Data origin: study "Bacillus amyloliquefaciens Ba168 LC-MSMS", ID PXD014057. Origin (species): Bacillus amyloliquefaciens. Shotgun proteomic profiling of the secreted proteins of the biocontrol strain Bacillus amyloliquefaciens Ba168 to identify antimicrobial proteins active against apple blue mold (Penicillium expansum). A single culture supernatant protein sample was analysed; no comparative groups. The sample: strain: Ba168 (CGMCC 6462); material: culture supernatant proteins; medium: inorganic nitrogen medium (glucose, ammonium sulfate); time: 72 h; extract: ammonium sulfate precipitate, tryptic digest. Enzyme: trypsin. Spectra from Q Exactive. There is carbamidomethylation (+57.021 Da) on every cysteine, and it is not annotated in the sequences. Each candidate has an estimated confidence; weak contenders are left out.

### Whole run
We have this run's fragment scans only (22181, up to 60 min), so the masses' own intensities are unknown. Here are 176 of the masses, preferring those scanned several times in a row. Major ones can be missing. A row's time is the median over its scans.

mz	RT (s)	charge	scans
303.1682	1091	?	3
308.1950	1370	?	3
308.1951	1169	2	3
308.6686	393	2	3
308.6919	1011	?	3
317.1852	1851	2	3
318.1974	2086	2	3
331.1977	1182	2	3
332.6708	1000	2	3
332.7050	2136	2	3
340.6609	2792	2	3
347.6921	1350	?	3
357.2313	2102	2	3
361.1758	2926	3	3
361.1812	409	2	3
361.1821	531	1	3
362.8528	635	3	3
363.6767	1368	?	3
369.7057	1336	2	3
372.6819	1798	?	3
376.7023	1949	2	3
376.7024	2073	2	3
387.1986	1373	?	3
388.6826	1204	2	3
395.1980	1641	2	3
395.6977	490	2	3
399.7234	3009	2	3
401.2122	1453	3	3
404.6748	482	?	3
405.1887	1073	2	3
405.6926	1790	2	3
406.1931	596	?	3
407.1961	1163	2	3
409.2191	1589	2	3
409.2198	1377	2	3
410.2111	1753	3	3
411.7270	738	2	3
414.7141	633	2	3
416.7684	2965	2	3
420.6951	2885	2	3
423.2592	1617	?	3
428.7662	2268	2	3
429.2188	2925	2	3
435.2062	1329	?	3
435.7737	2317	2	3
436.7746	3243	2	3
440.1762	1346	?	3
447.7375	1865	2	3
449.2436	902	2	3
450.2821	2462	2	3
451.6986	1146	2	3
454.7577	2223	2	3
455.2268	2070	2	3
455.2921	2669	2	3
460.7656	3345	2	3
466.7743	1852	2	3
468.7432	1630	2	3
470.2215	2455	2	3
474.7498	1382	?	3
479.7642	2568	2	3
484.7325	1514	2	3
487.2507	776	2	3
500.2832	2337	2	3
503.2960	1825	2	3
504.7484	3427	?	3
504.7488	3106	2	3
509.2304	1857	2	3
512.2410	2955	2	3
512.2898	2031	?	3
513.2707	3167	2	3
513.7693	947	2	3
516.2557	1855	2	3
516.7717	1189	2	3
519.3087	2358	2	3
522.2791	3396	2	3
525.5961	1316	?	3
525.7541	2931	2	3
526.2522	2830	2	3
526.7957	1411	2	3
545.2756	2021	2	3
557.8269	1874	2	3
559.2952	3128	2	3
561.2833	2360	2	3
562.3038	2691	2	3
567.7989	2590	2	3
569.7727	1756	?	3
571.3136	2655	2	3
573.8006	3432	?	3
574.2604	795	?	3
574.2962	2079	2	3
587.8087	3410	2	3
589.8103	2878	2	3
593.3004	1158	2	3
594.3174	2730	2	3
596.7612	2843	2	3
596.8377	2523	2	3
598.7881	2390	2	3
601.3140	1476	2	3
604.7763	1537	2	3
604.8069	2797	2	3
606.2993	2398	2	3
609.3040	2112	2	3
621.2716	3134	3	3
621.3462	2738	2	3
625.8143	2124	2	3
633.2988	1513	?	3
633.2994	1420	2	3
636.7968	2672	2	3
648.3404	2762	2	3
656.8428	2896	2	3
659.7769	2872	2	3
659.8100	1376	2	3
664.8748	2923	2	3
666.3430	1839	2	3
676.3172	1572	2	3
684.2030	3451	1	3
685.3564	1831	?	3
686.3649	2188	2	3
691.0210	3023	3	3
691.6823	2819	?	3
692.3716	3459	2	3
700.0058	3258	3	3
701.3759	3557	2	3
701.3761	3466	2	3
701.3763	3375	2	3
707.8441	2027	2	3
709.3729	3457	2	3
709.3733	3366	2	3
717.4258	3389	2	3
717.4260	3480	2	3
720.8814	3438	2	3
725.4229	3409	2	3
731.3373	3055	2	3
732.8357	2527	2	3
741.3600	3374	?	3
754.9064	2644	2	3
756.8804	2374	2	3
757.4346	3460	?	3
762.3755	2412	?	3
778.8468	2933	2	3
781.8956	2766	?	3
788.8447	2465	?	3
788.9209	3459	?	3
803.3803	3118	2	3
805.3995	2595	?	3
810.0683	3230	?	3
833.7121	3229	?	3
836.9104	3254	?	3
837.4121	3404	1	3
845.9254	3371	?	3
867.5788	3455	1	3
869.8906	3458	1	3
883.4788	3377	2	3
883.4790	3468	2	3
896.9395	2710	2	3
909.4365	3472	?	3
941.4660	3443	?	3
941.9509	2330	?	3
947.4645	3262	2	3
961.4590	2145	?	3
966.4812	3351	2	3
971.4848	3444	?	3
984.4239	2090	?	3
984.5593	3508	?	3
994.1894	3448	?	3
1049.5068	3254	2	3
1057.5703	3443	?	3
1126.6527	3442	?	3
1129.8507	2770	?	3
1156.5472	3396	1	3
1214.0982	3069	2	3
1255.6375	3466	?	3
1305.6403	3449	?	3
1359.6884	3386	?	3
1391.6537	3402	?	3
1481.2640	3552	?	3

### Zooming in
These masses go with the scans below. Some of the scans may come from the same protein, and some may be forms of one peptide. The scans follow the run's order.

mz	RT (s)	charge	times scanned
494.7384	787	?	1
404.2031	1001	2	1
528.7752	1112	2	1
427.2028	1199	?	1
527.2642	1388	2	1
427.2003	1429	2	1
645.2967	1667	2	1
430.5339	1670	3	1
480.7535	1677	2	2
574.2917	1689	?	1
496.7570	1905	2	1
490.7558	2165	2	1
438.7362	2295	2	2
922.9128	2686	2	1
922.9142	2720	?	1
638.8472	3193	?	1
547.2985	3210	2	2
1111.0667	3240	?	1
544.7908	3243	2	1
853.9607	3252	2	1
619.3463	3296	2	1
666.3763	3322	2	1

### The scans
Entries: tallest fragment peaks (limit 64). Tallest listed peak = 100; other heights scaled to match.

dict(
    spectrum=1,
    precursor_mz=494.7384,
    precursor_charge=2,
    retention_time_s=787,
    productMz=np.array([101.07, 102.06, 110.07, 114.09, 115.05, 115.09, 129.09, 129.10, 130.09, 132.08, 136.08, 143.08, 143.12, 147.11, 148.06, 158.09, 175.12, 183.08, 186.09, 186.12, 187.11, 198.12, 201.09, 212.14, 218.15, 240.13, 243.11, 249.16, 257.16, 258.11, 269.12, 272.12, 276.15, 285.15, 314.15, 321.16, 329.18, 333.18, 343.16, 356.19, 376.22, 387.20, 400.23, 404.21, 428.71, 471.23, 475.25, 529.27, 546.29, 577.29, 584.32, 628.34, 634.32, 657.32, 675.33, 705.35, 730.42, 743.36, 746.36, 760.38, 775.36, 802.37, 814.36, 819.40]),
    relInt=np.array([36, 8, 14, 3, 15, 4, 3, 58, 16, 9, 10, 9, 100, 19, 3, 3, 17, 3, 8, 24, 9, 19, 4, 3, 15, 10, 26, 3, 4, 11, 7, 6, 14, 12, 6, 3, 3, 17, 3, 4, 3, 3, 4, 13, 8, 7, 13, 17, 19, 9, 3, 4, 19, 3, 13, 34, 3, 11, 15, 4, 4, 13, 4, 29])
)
Assignment: GGQAEAAAGKE 0.99
What each peak is: 101.07 -> immonium Q, 102.06 -> immonium E, 115.05 -> b2+, 148.06 -> y1+, 243.11 -> b3+, 257.16 -> int. AGK, 272.12 -> int. AEA, 276.15 -> y2+, 314.15 -> b4+, 333.18 -> y3+, 343.16 -> int. AEAA, 404.21 -> y4+, 428.71 -> y9-H2O++, 475.25 -> y5+, 529.27 -> y6-NH3+, 546.29 -> y6+, 657.32 -> y7-H2O+, 675.33 -> y7+, 746.36 -> y8+

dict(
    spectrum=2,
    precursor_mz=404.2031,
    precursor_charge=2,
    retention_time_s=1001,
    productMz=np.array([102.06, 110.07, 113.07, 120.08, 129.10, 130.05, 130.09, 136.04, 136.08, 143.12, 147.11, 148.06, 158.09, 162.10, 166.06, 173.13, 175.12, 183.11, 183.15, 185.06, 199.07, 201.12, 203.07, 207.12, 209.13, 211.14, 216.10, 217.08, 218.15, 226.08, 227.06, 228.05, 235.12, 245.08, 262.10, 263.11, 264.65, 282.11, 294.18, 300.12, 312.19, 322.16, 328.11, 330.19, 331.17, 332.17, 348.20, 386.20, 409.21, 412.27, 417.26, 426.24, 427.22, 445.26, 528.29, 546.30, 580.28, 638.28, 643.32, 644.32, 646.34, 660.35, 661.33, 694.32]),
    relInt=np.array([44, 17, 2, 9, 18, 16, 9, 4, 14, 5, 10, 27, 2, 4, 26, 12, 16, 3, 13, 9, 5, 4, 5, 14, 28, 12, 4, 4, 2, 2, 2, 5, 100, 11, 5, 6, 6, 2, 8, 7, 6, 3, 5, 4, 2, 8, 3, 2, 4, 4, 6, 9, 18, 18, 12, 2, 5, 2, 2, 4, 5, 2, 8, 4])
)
Assignment: not identified

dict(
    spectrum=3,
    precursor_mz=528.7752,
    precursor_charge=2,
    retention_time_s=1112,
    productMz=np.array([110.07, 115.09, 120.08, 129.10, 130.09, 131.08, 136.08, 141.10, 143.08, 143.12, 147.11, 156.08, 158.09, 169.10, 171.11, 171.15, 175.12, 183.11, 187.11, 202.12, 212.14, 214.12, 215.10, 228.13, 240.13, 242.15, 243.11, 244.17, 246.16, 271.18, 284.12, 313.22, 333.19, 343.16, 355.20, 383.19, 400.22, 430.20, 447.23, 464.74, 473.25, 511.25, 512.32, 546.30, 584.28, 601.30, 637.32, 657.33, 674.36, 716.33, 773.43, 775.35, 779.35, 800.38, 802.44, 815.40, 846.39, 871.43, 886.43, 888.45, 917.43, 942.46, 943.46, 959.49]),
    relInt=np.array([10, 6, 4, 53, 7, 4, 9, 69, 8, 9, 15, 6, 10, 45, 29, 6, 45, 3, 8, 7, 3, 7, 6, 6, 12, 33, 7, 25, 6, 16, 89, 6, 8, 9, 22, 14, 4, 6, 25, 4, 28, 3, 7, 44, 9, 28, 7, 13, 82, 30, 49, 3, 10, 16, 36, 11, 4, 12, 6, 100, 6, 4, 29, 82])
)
Assignment: IGAVDQPSNR 0.99
What each peak is: 143.12 -> a2+, 158.09 -> y1-NH3+, 171.11 -> b2+, 175.12 -> y1+, 228.13 -> int. GAV, 242.15 -> b3+, 343.16 -> int. VDQ, 473.25 -> y4+, 584.28 -> y5-NH3+, 601.30 -> y5+, 716.33 -> y6+, 815.40 -> y7+, 886.43 -> y8+, 943.46 -> y9+
Likely interfering peptide: PADVQVNSAR [z=2] - 169.10 -> b2+, 246.16 -> y2+, 284.12 -> b3+, 333.19 -> y3+, 383.19 -> b4+, 447.23 -> y4+, 511.25 -> b5+, 546.30 -> y5+, 674.36 -> y6+, 773.43 -> y7+, 888.45 -> y8+, 959.49 -> y9+

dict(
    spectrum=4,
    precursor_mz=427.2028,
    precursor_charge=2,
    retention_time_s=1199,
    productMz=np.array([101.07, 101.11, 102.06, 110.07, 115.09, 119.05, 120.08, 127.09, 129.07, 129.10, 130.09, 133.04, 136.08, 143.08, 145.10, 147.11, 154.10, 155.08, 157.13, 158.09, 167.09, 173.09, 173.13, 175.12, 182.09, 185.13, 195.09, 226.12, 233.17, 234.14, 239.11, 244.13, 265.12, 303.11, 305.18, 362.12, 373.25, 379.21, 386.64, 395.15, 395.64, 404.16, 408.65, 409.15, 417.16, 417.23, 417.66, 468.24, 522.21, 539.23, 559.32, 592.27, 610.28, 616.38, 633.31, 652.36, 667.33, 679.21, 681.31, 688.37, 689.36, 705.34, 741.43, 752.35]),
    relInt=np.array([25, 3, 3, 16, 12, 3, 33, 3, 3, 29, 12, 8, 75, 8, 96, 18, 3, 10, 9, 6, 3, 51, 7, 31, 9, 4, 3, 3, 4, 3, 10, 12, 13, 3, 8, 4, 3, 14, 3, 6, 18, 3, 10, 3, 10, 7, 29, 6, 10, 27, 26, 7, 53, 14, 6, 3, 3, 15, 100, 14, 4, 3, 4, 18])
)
Assignment: TAAACGFR 0.99
What each peak is: 115.09 -> int. AA-CO, 120.08 -> immonium F, 133.04 -> immonium C(cam), 143.08 -> int. AA, 145.10 -> a2+, 155.08 -> b2-H2O+, 158.09 -> y1-NH3+, 173.09 -> b2+, 175.12 -> y1+, 226.12 -> b3-H2O+, 244.13 -> b3+, 303.11 -> int. AAC, 379.21 -> y3+, 522.21 -> y4-NH3+, 610.28 -> y5+, 681.31 -> y6+, 752.35 -> y7+

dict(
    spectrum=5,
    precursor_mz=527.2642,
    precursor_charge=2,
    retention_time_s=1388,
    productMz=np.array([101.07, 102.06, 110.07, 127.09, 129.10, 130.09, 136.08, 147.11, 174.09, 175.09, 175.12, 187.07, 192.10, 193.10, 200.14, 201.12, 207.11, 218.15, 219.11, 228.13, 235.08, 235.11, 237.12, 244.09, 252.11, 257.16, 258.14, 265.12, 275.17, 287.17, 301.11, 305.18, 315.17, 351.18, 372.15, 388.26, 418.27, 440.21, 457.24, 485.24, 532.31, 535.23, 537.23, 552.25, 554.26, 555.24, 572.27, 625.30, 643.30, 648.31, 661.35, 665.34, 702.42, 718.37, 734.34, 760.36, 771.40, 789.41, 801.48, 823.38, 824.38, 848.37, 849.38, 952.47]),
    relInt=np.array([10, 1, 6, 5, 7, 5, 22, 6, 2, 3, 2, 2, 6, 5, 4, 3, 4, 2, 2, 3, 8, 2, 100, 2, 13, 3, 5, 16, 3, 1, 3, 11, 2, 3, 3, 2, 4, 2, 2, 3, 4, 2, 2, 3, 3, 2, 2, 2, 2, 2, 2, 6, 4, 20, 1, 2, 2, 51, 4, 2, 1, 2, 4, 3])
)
Assignment: TYAGENLSAK 0.99
What each peak is: 102.06 -> immonium E, 129.10 -> y1-H2O+, 130.09 -> y1-NH3+, 136.08 -> immonium Y, 147.11 -> y1+, 187.07 -> int. GE, 200.14 -> y2-H2O+, 201.12 -> y2-NH3+, 207.11 -> int. YA-CO, 218.15 -> y2+, 228.13 -> int. NL, 235.11 -> int. YA, 237.12 -> a2+, 244.09 -> int. EN, 258.14 -> y5-NH3++, 265.12 -> b2+, 287.17 -> y3-H2O+, 301.11 -> int. GEN, 305.18 -> y3+, 315.17 -> int. NLS, 351.18 -> y7-NH3++, 372.15 -> int. AGEN, 418.27 -> y4+, 532.31 -> y5+, 661.35 -> y6+, 718.37 -> y7+, 771.40 -> y8-H2O+, 789.41 -> y8+, 952.47 -> y9+
Likely interfering peptide: NHVSNILQK [z=2] - 252.11 -> b2+, 275.17 -> y2+, 388.26 -> y3+, 665.34 -> b6+, 702.42 -> y6+, 801.48 -> y7+

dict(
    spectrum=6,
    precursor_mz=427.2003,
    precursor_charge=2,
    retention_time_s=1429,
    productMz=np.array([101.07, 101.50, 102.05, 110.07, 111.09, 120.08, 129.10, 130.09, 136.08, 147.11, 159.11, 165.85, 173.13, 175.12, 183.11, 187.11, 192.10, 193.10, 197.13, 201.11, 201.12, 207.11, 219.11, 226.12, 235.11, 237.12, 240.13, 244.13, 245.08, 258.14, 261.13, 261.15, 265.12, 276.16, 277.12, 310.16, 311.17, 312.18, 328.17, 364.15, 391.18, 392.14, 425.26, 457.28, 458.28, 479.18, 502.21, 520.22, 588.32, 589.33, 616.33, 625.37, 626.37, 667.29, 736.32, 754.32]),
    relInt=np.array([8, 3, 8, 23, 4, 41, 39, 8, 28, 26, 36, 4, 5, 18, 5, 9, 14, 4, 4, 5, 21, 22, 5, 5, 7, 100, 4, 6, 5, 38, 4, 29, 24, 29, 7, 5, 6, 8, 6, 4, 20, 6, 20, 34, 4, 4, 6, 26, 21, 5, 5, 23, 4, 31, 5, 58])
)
Assignment: VSFEDEK 0.99
What each peak is: 102.05 -> immonium E, 120.08 -> immonium F, 129.10 -> y1-H2O+, 130.09 -> y1-NH3+, 147.11 -> y1+, 159.11 -> a2+, 187.11 -> b2+, 258.14 -> y2-H2O+, 276.16 -> y2+, 391.18 -> y3+, 392.14 -> int. FED, 479.18 -> int. SFED, 502.21 -> y4-H2O+, 520.22 -> y4+, 667.29 -> y5+, 736.32 -> y6-H2O+, 754.32 -> y6+

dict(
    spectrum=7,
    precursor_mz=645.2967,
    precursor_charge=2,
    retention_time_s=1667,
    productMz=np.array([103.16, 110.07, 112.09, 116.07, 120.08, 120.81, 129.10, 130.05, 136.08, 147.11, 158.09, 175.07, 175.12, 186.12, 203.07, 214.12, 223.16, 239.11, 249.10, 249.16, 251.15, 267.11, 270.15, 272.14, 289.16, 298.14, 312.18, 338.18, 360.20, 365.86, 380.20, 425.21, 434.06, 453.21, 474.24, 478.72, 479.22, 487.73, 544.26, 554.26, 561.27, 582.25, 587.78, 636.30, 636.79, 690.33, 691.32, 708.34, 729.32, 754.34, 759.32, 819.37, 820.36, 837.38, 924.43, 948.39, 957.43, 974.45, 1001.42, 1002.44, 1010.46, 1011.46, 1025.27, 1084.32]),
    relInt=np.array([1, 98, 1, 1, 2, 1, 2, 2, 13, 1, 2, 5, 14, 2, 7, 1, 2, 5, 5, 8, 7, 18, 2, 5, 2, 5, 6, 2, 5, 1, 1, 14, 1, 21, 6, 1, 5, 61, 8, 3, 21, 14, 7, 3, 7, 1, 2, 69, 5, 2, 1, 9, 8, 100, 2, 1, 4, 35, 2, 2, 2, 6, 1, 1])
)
Assignment: DSLHEFSNANR 0.99
What each peak is: 110.07 -> immonium H, 112.09 -> immonium R-NH3, 120.08 -> immonium F, 158.09 -> y1-NH3+, 175.07 -> a2+, 175.12 -> y1+, 203.07 -> b2+, 223.16 -> int. LH-CO, 239.11 -> int. HE-CO, 249.10 -> int. HE-H2O, 251.15 -> int. LH, 267.11 -> int. HE, 272.14 -> y2-NH3+, 289.16 -> y2+, 298.14 -> b3-H2O+, 338.18 -> int. SLH, 360.20 -> y3+, 380.20 -> int. LHE, 425.21 -> a4+, 453.21 -> b4+, 474.24 -> y4+, 478.72 -> y8-H2O++, 479.22 -> y8-NH3++, 487.73 -> y8++, 544.26 -> y9++, 554.26 -> a5+, 561.27 -> y5+, 582.25 -> b5+, 587.78 -> y10++, 636.30 -> prec-H2O++, 636.79 -> prec-NH3++, 690.33 -> y6-H2O+, 691.32 -> y6-NH3+, 708.34 -> y6+, 729.32 -> b6+, 819.37 -> y7-H2O+, 820.36 -> y7-NH3+, 837.38 -> y7+, 957.43 -> y8-NH3+, 974.45 -> y8+, 1001.42 -> b9+

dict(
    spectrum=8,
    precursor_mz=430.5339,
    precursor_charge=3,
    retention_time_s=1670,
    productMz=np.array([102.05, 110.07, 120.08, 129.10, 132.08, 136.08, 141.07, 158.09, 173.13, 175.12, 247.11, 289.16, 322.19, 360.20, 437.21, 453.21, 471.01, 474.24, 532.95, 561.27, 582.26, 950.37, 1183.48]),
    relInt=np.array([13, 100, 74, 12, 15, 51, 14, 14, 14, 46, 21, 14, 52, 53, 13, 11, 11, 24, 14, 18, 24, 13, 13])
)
Same neutral mass as scan 7, in a different charge state and at about the same time. Recurring here: scan 7's b4+, b5+, y1+, y2+, y3+, y4+ and y5+.
Assignment: DSLHEFSNANR 0.99
What each peak is: 102.05 -> immonium E, 110.07 -> immonium H, 120.08 -> immonium F, 158.09 -> y1-NH3+, 175.12 -> y1+, 289.16 -> y2+, 360.20 -> y3+, 453.21 -> b4+, 474.24 -> y4+, 561.27 -> y5+, 582.26 -> b5+

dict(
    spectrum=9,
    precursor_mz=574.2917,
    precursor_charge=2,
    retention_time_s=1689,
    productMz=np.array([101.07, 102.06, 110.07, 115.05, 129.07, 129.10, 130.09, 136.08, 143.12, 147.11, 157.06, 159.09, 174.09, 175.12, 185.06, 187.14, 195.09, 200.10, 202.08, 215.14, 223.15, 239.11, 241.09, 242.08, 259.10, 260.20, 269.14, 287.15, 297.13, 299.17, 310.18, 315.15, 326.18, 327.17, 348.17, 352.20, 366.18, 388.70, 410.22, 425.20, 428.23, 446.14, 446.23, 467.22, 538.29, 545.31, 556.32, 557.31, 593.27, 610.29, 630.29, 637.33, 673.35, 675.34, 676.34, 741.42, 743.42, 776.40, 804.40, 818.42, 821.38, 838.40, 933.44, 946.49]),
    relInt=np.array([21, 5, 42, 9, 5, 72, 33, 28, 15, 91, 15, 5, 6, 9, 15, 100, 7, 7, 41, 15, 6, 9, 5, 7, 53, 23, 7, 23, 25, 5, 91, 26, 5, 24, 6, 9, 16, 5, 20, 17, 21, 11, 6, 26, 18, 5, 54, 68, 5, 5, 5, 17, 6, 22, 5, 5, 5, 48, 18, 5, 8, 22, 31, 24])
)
Assignment: TIEMQVNGQK 0.90
What each peak is: 101.07 -> immonium Q, 102.06 -> immonium E, 129.10 -> y1-H2O+, 130.09 -> y1-NH3+, 147.11 -> y1+, 187.14 -> a2+, 215.14 -> b2+, 446.23 -> y4+, 467.22 -> y8++, 545.31 -> y5+, 673.35 -> y6+, 804.40 -> y7+, 933.44 -> y8+

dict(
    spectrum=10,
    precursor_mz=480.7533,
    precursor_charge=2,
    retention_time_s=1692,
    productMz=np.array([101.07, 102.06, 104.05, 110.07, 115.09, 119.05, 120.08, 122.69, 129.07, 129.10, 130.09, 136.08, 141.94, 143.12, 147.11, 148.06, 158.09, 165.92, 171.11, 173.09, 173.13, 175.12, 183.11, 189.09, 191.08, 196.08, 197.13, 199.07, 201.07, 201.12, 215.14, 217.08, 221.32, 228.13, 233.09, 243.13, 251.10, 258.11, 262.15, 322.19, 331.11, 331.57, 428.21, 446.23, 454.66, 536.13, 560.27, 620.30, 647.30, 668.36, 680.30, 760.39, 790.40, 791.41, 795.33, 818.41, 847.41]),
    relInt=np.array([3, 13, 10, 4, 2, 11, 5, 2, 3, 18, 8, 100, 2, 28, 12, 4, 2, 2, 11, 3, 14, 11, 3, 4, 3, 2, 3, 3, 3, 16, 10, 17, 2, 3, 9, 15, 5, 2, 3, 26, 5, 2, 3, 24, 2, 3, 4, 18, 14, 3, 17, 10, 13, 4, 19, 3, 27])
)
Assignment: ISLSNPSDK 0.99
What each peak is: 129.10 -> y1-H2O+, 130.09 -> y1-NH3+, 147.11 -> y1+, 173.13 -> a2+, 183.11 -> b2-H2O+, 201.12 -> b2+, 428.21 -> y4-H2O+, 446.23 -> y4+, 560.27 -> y5+, 647.30 -> y6+, 760.39 -> y7+, 847.41 -> y8+

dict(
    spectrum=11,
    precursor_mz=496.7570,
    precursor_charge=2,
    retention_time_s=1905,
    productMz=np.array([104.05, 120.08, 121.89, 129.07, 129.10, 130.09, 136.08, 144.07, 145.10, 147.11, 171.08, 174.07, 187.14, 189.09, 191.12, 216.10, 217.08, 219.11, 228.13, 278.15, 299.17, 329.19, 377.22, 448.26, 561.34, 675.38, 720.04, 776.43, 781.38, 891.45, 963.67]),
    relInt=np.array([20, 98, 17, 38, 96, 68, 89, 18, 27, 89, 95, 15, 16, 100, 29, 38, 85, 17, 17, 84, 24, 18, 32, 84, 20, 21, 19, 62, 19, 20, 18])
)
Assignment: TDTNIAVMK 0.99
What each peak is: 104.05 -> immonium M, 129.10 -> y1-H2O+, 130.09 -> y1-NH3+, 147.11 -> y1+, 189.09 -> a2+, 216.10 -> int. TN, 217.08 -> b2+, 228.13 -> int. NI, 278.15 -> y2+, 299.17 -> int. NIA, 377.22 -> y3+, 448.26 -> y4+, 561.34 -> y5+, 675.38 -> y6+, 776.43 -> y7+, 891.45 -> y8+

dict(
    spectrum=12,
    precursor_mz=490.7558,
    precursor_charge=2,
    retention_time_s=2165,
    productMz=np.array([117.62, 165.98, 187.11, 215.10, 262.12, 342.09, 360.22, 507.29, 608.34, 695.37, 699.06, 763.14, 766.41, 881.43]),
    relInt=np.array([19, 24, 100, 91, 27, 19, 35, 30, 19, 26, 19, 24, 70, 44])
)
Assignment: VDASTFNVK 0.99
What each peak is: 187.11 -> a2+, 215.10 -> b2+, 262.12 -> int. FN, 360.22 -> y3+, 507.29 -> y4+, 608.34 -> y5+, 695.37 -> y6+, 766.41 -> y7+, 881.43 -> y8+

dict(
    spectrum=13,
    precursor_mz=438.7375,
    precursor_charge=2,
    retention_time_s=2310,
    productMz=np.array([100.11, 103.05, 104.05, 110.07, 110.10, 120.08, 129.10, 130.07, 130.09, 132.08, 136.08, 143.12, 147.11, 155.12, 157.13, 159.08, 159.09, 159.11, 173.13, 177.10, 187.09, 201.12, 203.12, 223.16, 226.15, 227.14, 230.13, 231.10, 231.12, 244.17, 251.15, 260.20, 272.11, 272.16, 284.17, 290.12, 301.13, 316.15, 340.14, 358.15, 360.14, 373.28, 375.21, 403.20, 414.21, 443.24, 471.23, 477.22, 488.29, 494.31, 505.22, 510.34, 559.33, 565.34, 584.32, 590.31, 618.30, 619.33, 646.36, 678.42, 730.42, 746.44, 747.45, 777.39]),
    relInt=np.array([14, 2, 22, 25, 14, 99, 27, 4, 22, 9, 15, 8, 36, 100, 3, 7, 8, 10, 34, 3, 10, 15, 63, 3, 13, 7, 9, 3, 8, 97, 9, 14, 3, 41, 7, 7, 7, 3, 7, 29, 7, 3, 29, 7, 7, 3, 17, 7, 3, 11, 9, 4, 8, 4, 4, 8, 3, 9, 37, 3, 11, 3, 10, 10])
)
Assignment: VMSAIMPK 0.99
What each peak is: 104.05 -> immonium M, 129.10 -> y1-H2O+, 130.09 -> y1-NH3+, 147.11 -> y1+, 203.12 -> a2+, 226.15 -> y2-H2O+, 227.14 -> y2-NH3+, 231.12 -> b2+, 244.17 -> y2+, 272.11 -> int. MSA-H2O, 272.16 -> int. SAI, 290.12 -> int. MSA, 375.21 -> y3+, 403.20 -> int. MSAI, 488.29 -> y4+, 559.33 -> y5+, 646.36 -> y6+, 777.39 -> y7+

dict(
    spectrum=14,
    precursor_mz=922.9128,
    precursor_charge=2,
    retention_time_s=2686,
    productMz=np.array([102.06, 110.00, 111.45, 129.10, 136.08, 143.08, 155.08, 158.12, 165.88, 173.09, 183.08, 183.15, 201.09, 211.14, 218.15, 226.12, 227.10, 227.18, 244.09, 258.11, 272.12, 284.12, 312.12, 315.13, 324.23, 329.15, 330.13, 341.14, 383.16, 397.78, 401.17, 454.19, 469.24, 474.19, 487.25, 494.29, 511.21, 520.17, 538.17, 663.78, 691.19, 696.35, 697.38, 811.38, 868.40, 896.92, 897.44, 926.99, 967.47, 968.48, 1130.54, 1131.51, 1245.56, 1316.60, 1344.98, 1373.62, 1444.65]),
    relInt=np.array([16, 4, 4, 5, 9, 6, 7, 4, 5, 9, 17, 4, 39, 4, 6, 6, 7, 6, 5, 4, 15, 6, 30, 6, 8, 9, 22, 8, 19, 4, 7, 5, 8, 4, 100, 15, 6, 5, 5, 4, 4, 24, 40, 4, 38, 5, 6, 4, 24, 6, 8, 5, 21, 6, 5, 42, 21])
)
Assignment: EAEAAGADYVGDSDYIAK 0.99
What each peak is: 102.06 -> a1+, 129.10 -> y1-H2O+, 136.08 -> immonium Y, 143.08 -> int. AA, 173.09 -> a2+, 183.08 -> b2-H2O+, 201.09 -> b2+, 218.15 -> y2+, 244.09 -> int. GAD, 272.12 -> int. AEA, 312.12 -> b3-H2O+, 315.13 -> int. AGAD, 329.15 -> int. EAAG, 330.13 -> b3+, 383.16 -> b4-H2O+, 401.17 -> b4+, 454.19 -> b5-H2O+, 494.29 -> y4+, 511.21 -> b6-H2O+, 696.35 -> y6+, 811.38 -> y7+, 868.40 -> y8+, 967.47 -> y9+, 1130.54 -> y10+, 1245.56 -> y11+, 1316.60 -> y12+, 1373.62 -> y13+, 1444.65 -> y14+

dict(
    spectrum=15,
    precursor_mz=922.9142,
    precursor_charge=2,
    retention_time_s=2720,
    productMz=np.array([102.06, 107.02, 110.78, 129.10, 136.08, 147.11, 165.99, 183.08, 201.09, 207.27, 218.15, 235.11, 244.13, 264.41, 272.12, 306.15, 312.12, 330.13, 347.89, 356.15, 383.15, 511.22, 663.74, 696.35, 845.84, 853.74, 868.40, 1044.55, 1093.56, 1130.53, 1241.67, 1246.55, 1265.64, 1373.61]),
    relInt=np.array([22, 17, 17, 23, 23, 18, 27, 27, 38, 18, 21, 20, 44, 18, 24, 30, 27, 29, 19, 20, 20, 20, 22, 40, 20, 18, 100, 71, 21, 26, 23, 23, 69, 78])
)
The same precursor as scan 14. Shared peaks include that scan's b2+, b3+, y2+, y6+, y8+, y10+ and y13+.
Assignment: EAEAAGADYVGDSDYIAK 0.90
What each peak is: 102.06 -> a1+, 129.10 -> y1-H2O+, 136.08 -> immonium Y, 147.11 -> y1+, 183.08 -> b2-H2O+, 201.09 -> b2+, 218.15 -> y2+, 272.12 -> int. AEA, 312.12 -> b3-H2O+, 330.13 -> b3+, 383.15 -> b4-H2O+, 696.35 -> y6+, 868.40 -> y8+, 1130.53 -> y10+, 1373.61 -> y13+

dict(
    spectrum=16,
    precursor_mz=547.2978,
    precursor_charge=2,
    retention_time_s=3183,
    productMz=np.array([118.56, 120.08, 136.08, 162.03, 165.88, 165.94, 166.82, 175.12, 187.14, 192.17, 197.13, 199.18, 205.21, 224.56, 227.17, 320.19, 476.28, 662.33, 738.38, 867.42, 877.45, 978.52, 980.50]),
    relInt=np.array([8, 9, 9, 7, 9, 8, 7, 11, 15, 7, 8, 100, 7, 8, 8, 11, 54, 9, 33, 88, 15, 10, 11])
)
Assignment: LIEFDSITR 0.99
What each peak is: 120.08 -> immonium F, 175.12 -> y1+, 199.18 -> a2+, 227.17 -> b2+, 476.28 -> y4+, 738.38 -> y6+, 867.42 -> y7+, 980.50 -> y8+

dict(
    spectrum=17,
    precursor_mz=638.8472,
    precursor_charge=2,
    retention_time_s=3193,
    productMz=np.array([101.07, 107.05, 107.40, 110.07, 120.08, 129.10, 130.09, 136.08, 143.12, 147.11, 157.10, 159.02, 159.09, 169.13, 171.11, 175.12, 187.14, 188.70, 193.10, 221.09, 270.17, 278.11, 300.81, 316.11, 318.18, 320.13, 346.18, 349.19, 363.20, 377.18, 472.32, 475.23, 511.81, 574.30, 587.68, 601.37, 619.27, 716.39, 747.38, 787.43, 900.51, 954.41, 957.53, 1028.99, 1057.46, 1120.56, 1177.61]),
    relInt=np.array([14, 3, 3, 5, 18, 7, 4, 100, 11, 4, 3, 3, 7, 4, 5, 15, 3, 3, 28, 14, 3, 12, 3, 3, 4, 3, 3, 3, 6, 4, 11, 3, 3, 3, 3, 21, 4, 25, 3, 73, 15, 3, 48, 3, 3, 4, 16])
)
Assignment: VGYGIADEALIR 0.99
What each peak is: 129.10 -> a2+, 136.08 -> immonium Y, 143.12 -> int. GI-CO, 157.10 -> b2+, 171.11 -> int. GI, 175.12 -> y1+, 193.10 -> int. GY-CO, 221.09 -> int. GY, 278.11 -> int. GYG, 316.11 -> int. ADE, 349.19 -> a4+, 377.18 -> b4+, 472.32 -> y4+, 601.37 -> y5+, 716.39 -> y6+, 787.43 -> y7+, 900.51 -> y8+, 957.53 -> y9+, 1177.61 -> y11+

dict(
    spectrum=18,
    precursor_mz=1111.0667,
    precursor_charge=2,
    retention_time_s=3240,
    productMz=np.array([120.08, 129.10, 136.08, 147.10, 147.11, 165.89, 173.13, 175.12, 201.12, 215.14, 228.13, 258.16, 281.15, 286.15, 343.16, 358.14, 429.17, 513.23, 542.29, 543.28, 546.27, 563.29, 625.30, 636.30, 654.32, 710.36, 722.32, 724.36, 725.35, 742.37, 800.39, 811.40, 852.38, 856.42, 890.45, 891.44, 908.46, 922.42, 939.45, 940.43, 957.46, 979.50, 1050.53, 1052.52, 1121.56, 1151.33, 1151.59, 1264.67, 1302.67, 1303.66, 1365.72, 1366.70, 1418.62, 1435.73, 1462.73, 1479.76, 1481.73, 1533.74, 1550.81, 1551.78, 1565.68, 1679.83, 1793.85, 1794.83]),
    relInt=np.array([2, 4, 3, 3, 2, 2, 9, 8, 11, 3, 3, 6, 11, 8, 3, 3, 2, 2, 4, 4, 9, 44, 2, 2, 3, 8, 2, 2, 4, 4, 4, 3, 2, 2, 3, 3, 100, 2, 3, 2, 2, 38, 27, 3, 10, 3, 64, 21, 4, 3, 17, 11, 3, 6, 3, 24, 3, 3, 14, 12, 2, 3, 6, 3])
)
Assignment: SLLNDQANTITAAPTFPQYR 0.99
What each peak is: 120.08 -> immonium F, 136.08 -> immonium Y, 173.13 -> a2+, 175.12 -> y1+, 201.12 -> b2+, 215.14 -> int. TI, 228.13 -> int. LN, 343.16 -> int. LND, 358.14 -> int. NDQ, 429.17 -> int. NDQA, 543.28 -> b5+, 546.27 -> y4-NH3+, 563.29 -> y4+, 710.36 -> y5+, 724.36 -> b7-H2O+, 725.35 -> b7-NH3+, 742.37 -> b7+, 856.42 -> b8+, 890.45 -> y7-H2O+, 891.44 -> y7-NH3+, 908.46 -> y7+, 939.45 -> b9-H2O+, 940.43 -> b9-NH3+, 957.46 -> b9+, 979.50 -> y8+, 1050.53 -> y9+, 1151.59 -> y10+, 1264.67 -> y11+, 1365.72 -> y12+, 1462.73 -> y13-NH3+, 1479.76 -> y13+, 1550.81 -> y14+

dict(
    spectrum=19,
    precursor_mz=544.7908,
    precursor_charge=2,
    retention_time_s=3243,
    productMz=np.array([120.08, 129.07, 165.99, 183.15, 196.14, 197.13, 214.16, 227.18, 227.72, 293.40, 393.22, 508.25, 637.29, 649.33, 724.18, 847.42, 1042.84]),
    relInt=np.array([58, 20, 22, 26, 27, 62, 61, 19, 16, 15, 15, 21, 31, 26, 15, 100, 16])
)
Assignment: QLPLEDAFR 0.99
What each peak is: 120.08 -> immonium F, 214.16 -> a2+, 393.22 -> y3+, 508.25 -> y4+, 637.29 -> y5+, 847.42 -> y7+

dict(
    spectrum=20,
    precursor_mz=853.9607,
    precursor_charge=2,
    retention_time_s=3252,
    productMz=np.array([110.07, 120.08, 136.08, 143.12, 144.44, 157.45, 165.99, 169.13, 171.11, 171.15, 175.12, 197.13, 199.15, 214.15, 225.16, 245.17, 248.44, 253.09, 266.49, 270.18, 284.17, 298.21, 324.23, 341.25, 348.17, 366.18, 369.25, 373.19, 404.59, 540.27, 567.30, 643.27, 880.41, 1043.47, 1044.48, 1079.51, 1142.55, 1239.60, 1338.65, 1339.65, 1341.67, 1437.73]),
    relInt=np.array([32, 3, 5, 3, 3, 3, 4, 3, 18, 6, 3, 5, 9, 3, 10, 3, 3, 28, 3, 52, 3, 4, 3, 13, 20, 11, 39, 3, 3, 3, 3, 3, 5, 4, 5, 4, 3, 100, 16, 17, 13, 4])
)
Assignment: VAVVVPVYNAEEYVR 0.99
What each peak is: 136.08 -> immonium Y, 143.12 -> a2+, 169.13 -> int. VP-CO, 171.11 -> b2+, 171.15 -> int. VV-CO, 175.12 -> y1+, 197.13 -> int. VP, 199.15 -> int. VV, 270.18 -> b3+, 298.21 -> int. VVV, 341.25 -> a4+, 369.25 -> b4+, 880.41 -> y7+, 1043.47 -> y8+, 1044.48 -> y8+ isotope, 1142.55 -> y9+, 1239.60 -> y10+, 1437.73 -> y12+

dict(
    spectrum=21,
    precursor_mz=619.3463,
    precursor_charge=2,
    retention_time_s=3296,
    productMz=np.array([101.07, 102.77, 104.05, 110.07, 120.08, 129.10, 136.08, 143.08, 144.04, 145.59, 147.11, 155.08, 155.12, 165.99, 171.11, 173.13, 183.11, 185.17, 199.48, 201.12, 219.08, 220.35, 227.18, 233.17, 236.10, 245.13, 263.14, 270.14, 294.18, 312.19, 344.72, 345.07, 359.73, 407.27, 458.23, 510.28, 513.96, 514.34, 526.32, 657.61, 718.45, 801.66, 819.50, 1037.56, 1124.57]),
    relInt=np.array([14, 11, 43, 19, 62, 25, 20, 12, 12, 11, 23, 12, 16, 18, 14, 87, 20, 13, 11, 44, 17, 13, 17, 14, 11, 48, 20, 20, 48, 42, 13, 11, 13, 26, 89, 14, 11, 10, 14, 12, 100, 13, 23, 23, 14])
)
Assignment: no confident match

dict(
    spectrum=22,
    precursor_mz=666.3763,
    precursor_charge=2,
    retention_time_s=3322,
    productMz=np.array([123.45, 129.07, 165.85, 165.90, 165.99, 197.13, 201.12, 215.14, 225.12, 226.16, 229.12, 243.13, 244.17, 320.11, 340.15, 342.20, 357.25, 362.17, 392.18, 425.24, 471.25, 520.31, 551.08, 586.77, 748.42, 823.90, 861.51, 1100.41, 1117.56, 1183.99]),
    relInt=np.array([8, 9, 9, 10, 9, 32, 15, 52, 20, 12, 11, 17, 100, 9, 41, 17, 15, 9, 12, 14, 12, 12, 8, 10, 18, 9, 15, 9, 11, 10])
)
Assignment: ELDILEVYLPK 0.99
What each peak is: 201.12 -> int. LD-CO, 215.14 -> a2+, 225.12 -> b2-H2O+, 226.16 -> y2-H2O+, 229.12 -> int. LD, 243.13 -> b2+, 244.17 -> y2+, 340.15 -> b3-H2O+, 342.20 -> int. LDI, 357.25 -> y3+, 392.18 -> int. EVY, 471.25 -> b4+, 520.31 -> y4+, 748.42 -> y6+, 861.51 -> y7+

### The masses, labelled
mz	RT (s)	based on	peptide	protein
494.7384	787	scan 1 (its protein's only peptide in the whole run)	GGQAEAAAGKE	APC family permease (A0AAP3YGN8) (rests on one peptide)
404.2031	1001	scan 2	unknown	-
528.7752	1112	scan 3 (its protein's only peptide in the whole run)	IGAVDQPSNR	Undecaprenyl-phosphate alpha-N-acetylglucosaminyl 1-phosphate transferase (A0AAP7N7E3) (rests on one peptide)
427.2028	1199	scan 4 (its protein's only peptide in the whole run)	TAAACGFR	RsfA family transcriptional regulator (A0AAP7TCF2) (rests on one peptide)
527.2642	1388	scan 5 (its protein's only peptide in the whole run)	TYAGENLSAK	hslV (rests on one peptide)
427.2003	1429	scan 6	VSFEDEK	rplA
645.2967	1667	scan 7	DSLHEFSNANR	GatB/YqeY domain-containing protein (A0AAP3YBM0)
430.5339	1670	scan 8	DSLHEFSNANR	GatB/YqeY domain-containing protein (A0AAP3YBM0)
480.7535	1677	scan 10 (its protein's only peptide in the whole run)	ISLSNPSDK	HlyD family secretion protein (A0A9Q3LEL0) (rests on one peptide)
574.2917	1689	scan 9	TIEMQVNGQK	Glycosyl transferase (A0AAP7N948)
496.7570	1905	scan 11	TDTNIAVMK	Glycosyl transferase (A0AAP7N948)
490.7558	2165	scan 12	VDASTFNVK	rplA
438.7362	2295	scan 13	VMSAIMPK	GatB/YqeY domain-containing protein (A0AAP3YBM0)
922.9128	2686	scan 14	EAEAAGADYVGDSDYIAK	rplA
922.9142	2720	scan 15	EAEAAGADYVGDSDYIAK	rplA
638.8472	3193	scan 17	VGYGIADEALIR	hisC
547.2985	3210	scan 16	LIEFDSITR	Glycosyl transferase (A0AAP7N948)
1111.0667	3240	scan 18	SLLNDQANTITAAPTFPQYR	hisC
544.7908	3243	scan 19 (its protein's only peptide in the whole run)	QLPLEDAFR	1-phosphofructokinase (A0AAP7N9F7) (rests on one peptide)
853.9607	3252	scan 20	VAVVVPVYNAEEYVR	Glycosyl transferase (A0AAP7N948)
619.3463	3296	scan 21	unknown	-
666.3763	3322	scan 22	ELDILEVYLPK	GatB/YqeY domain-containing protein (A0AAP3YBM0)

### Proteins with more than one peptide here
- Scans 6, 12, 14 and 15: 3 peptides of Large ribosomal subunit protein uL1 (rplA, A0A9Q3LHN3). These scans cover residues 86-103, 178-184 and 224-232 of its 232 residues.
- Scans 7, 8, 13 and 22: 3 peptides of GatB/YqeY domain-containing protein (BKP66_12810, A0AAP3YBM0). These scans cover residues 63-73, 83-93 and 122-129 of its 148 residues.
- Scans 9, 11, 16 and 20: 4 peptides of Glycosyl transferase (BKP66_07980, A0AAP7N948). These scans cover residues 37-51, 155-164, 260-268 and 287-295 of its 512 residues.
- Scans 17 and 18: 2 peptides of Histidinol-phosphate aminotransferase (hisC, A2RH55). These scans cover residues 100-119 and 232-243 of its 360 residues.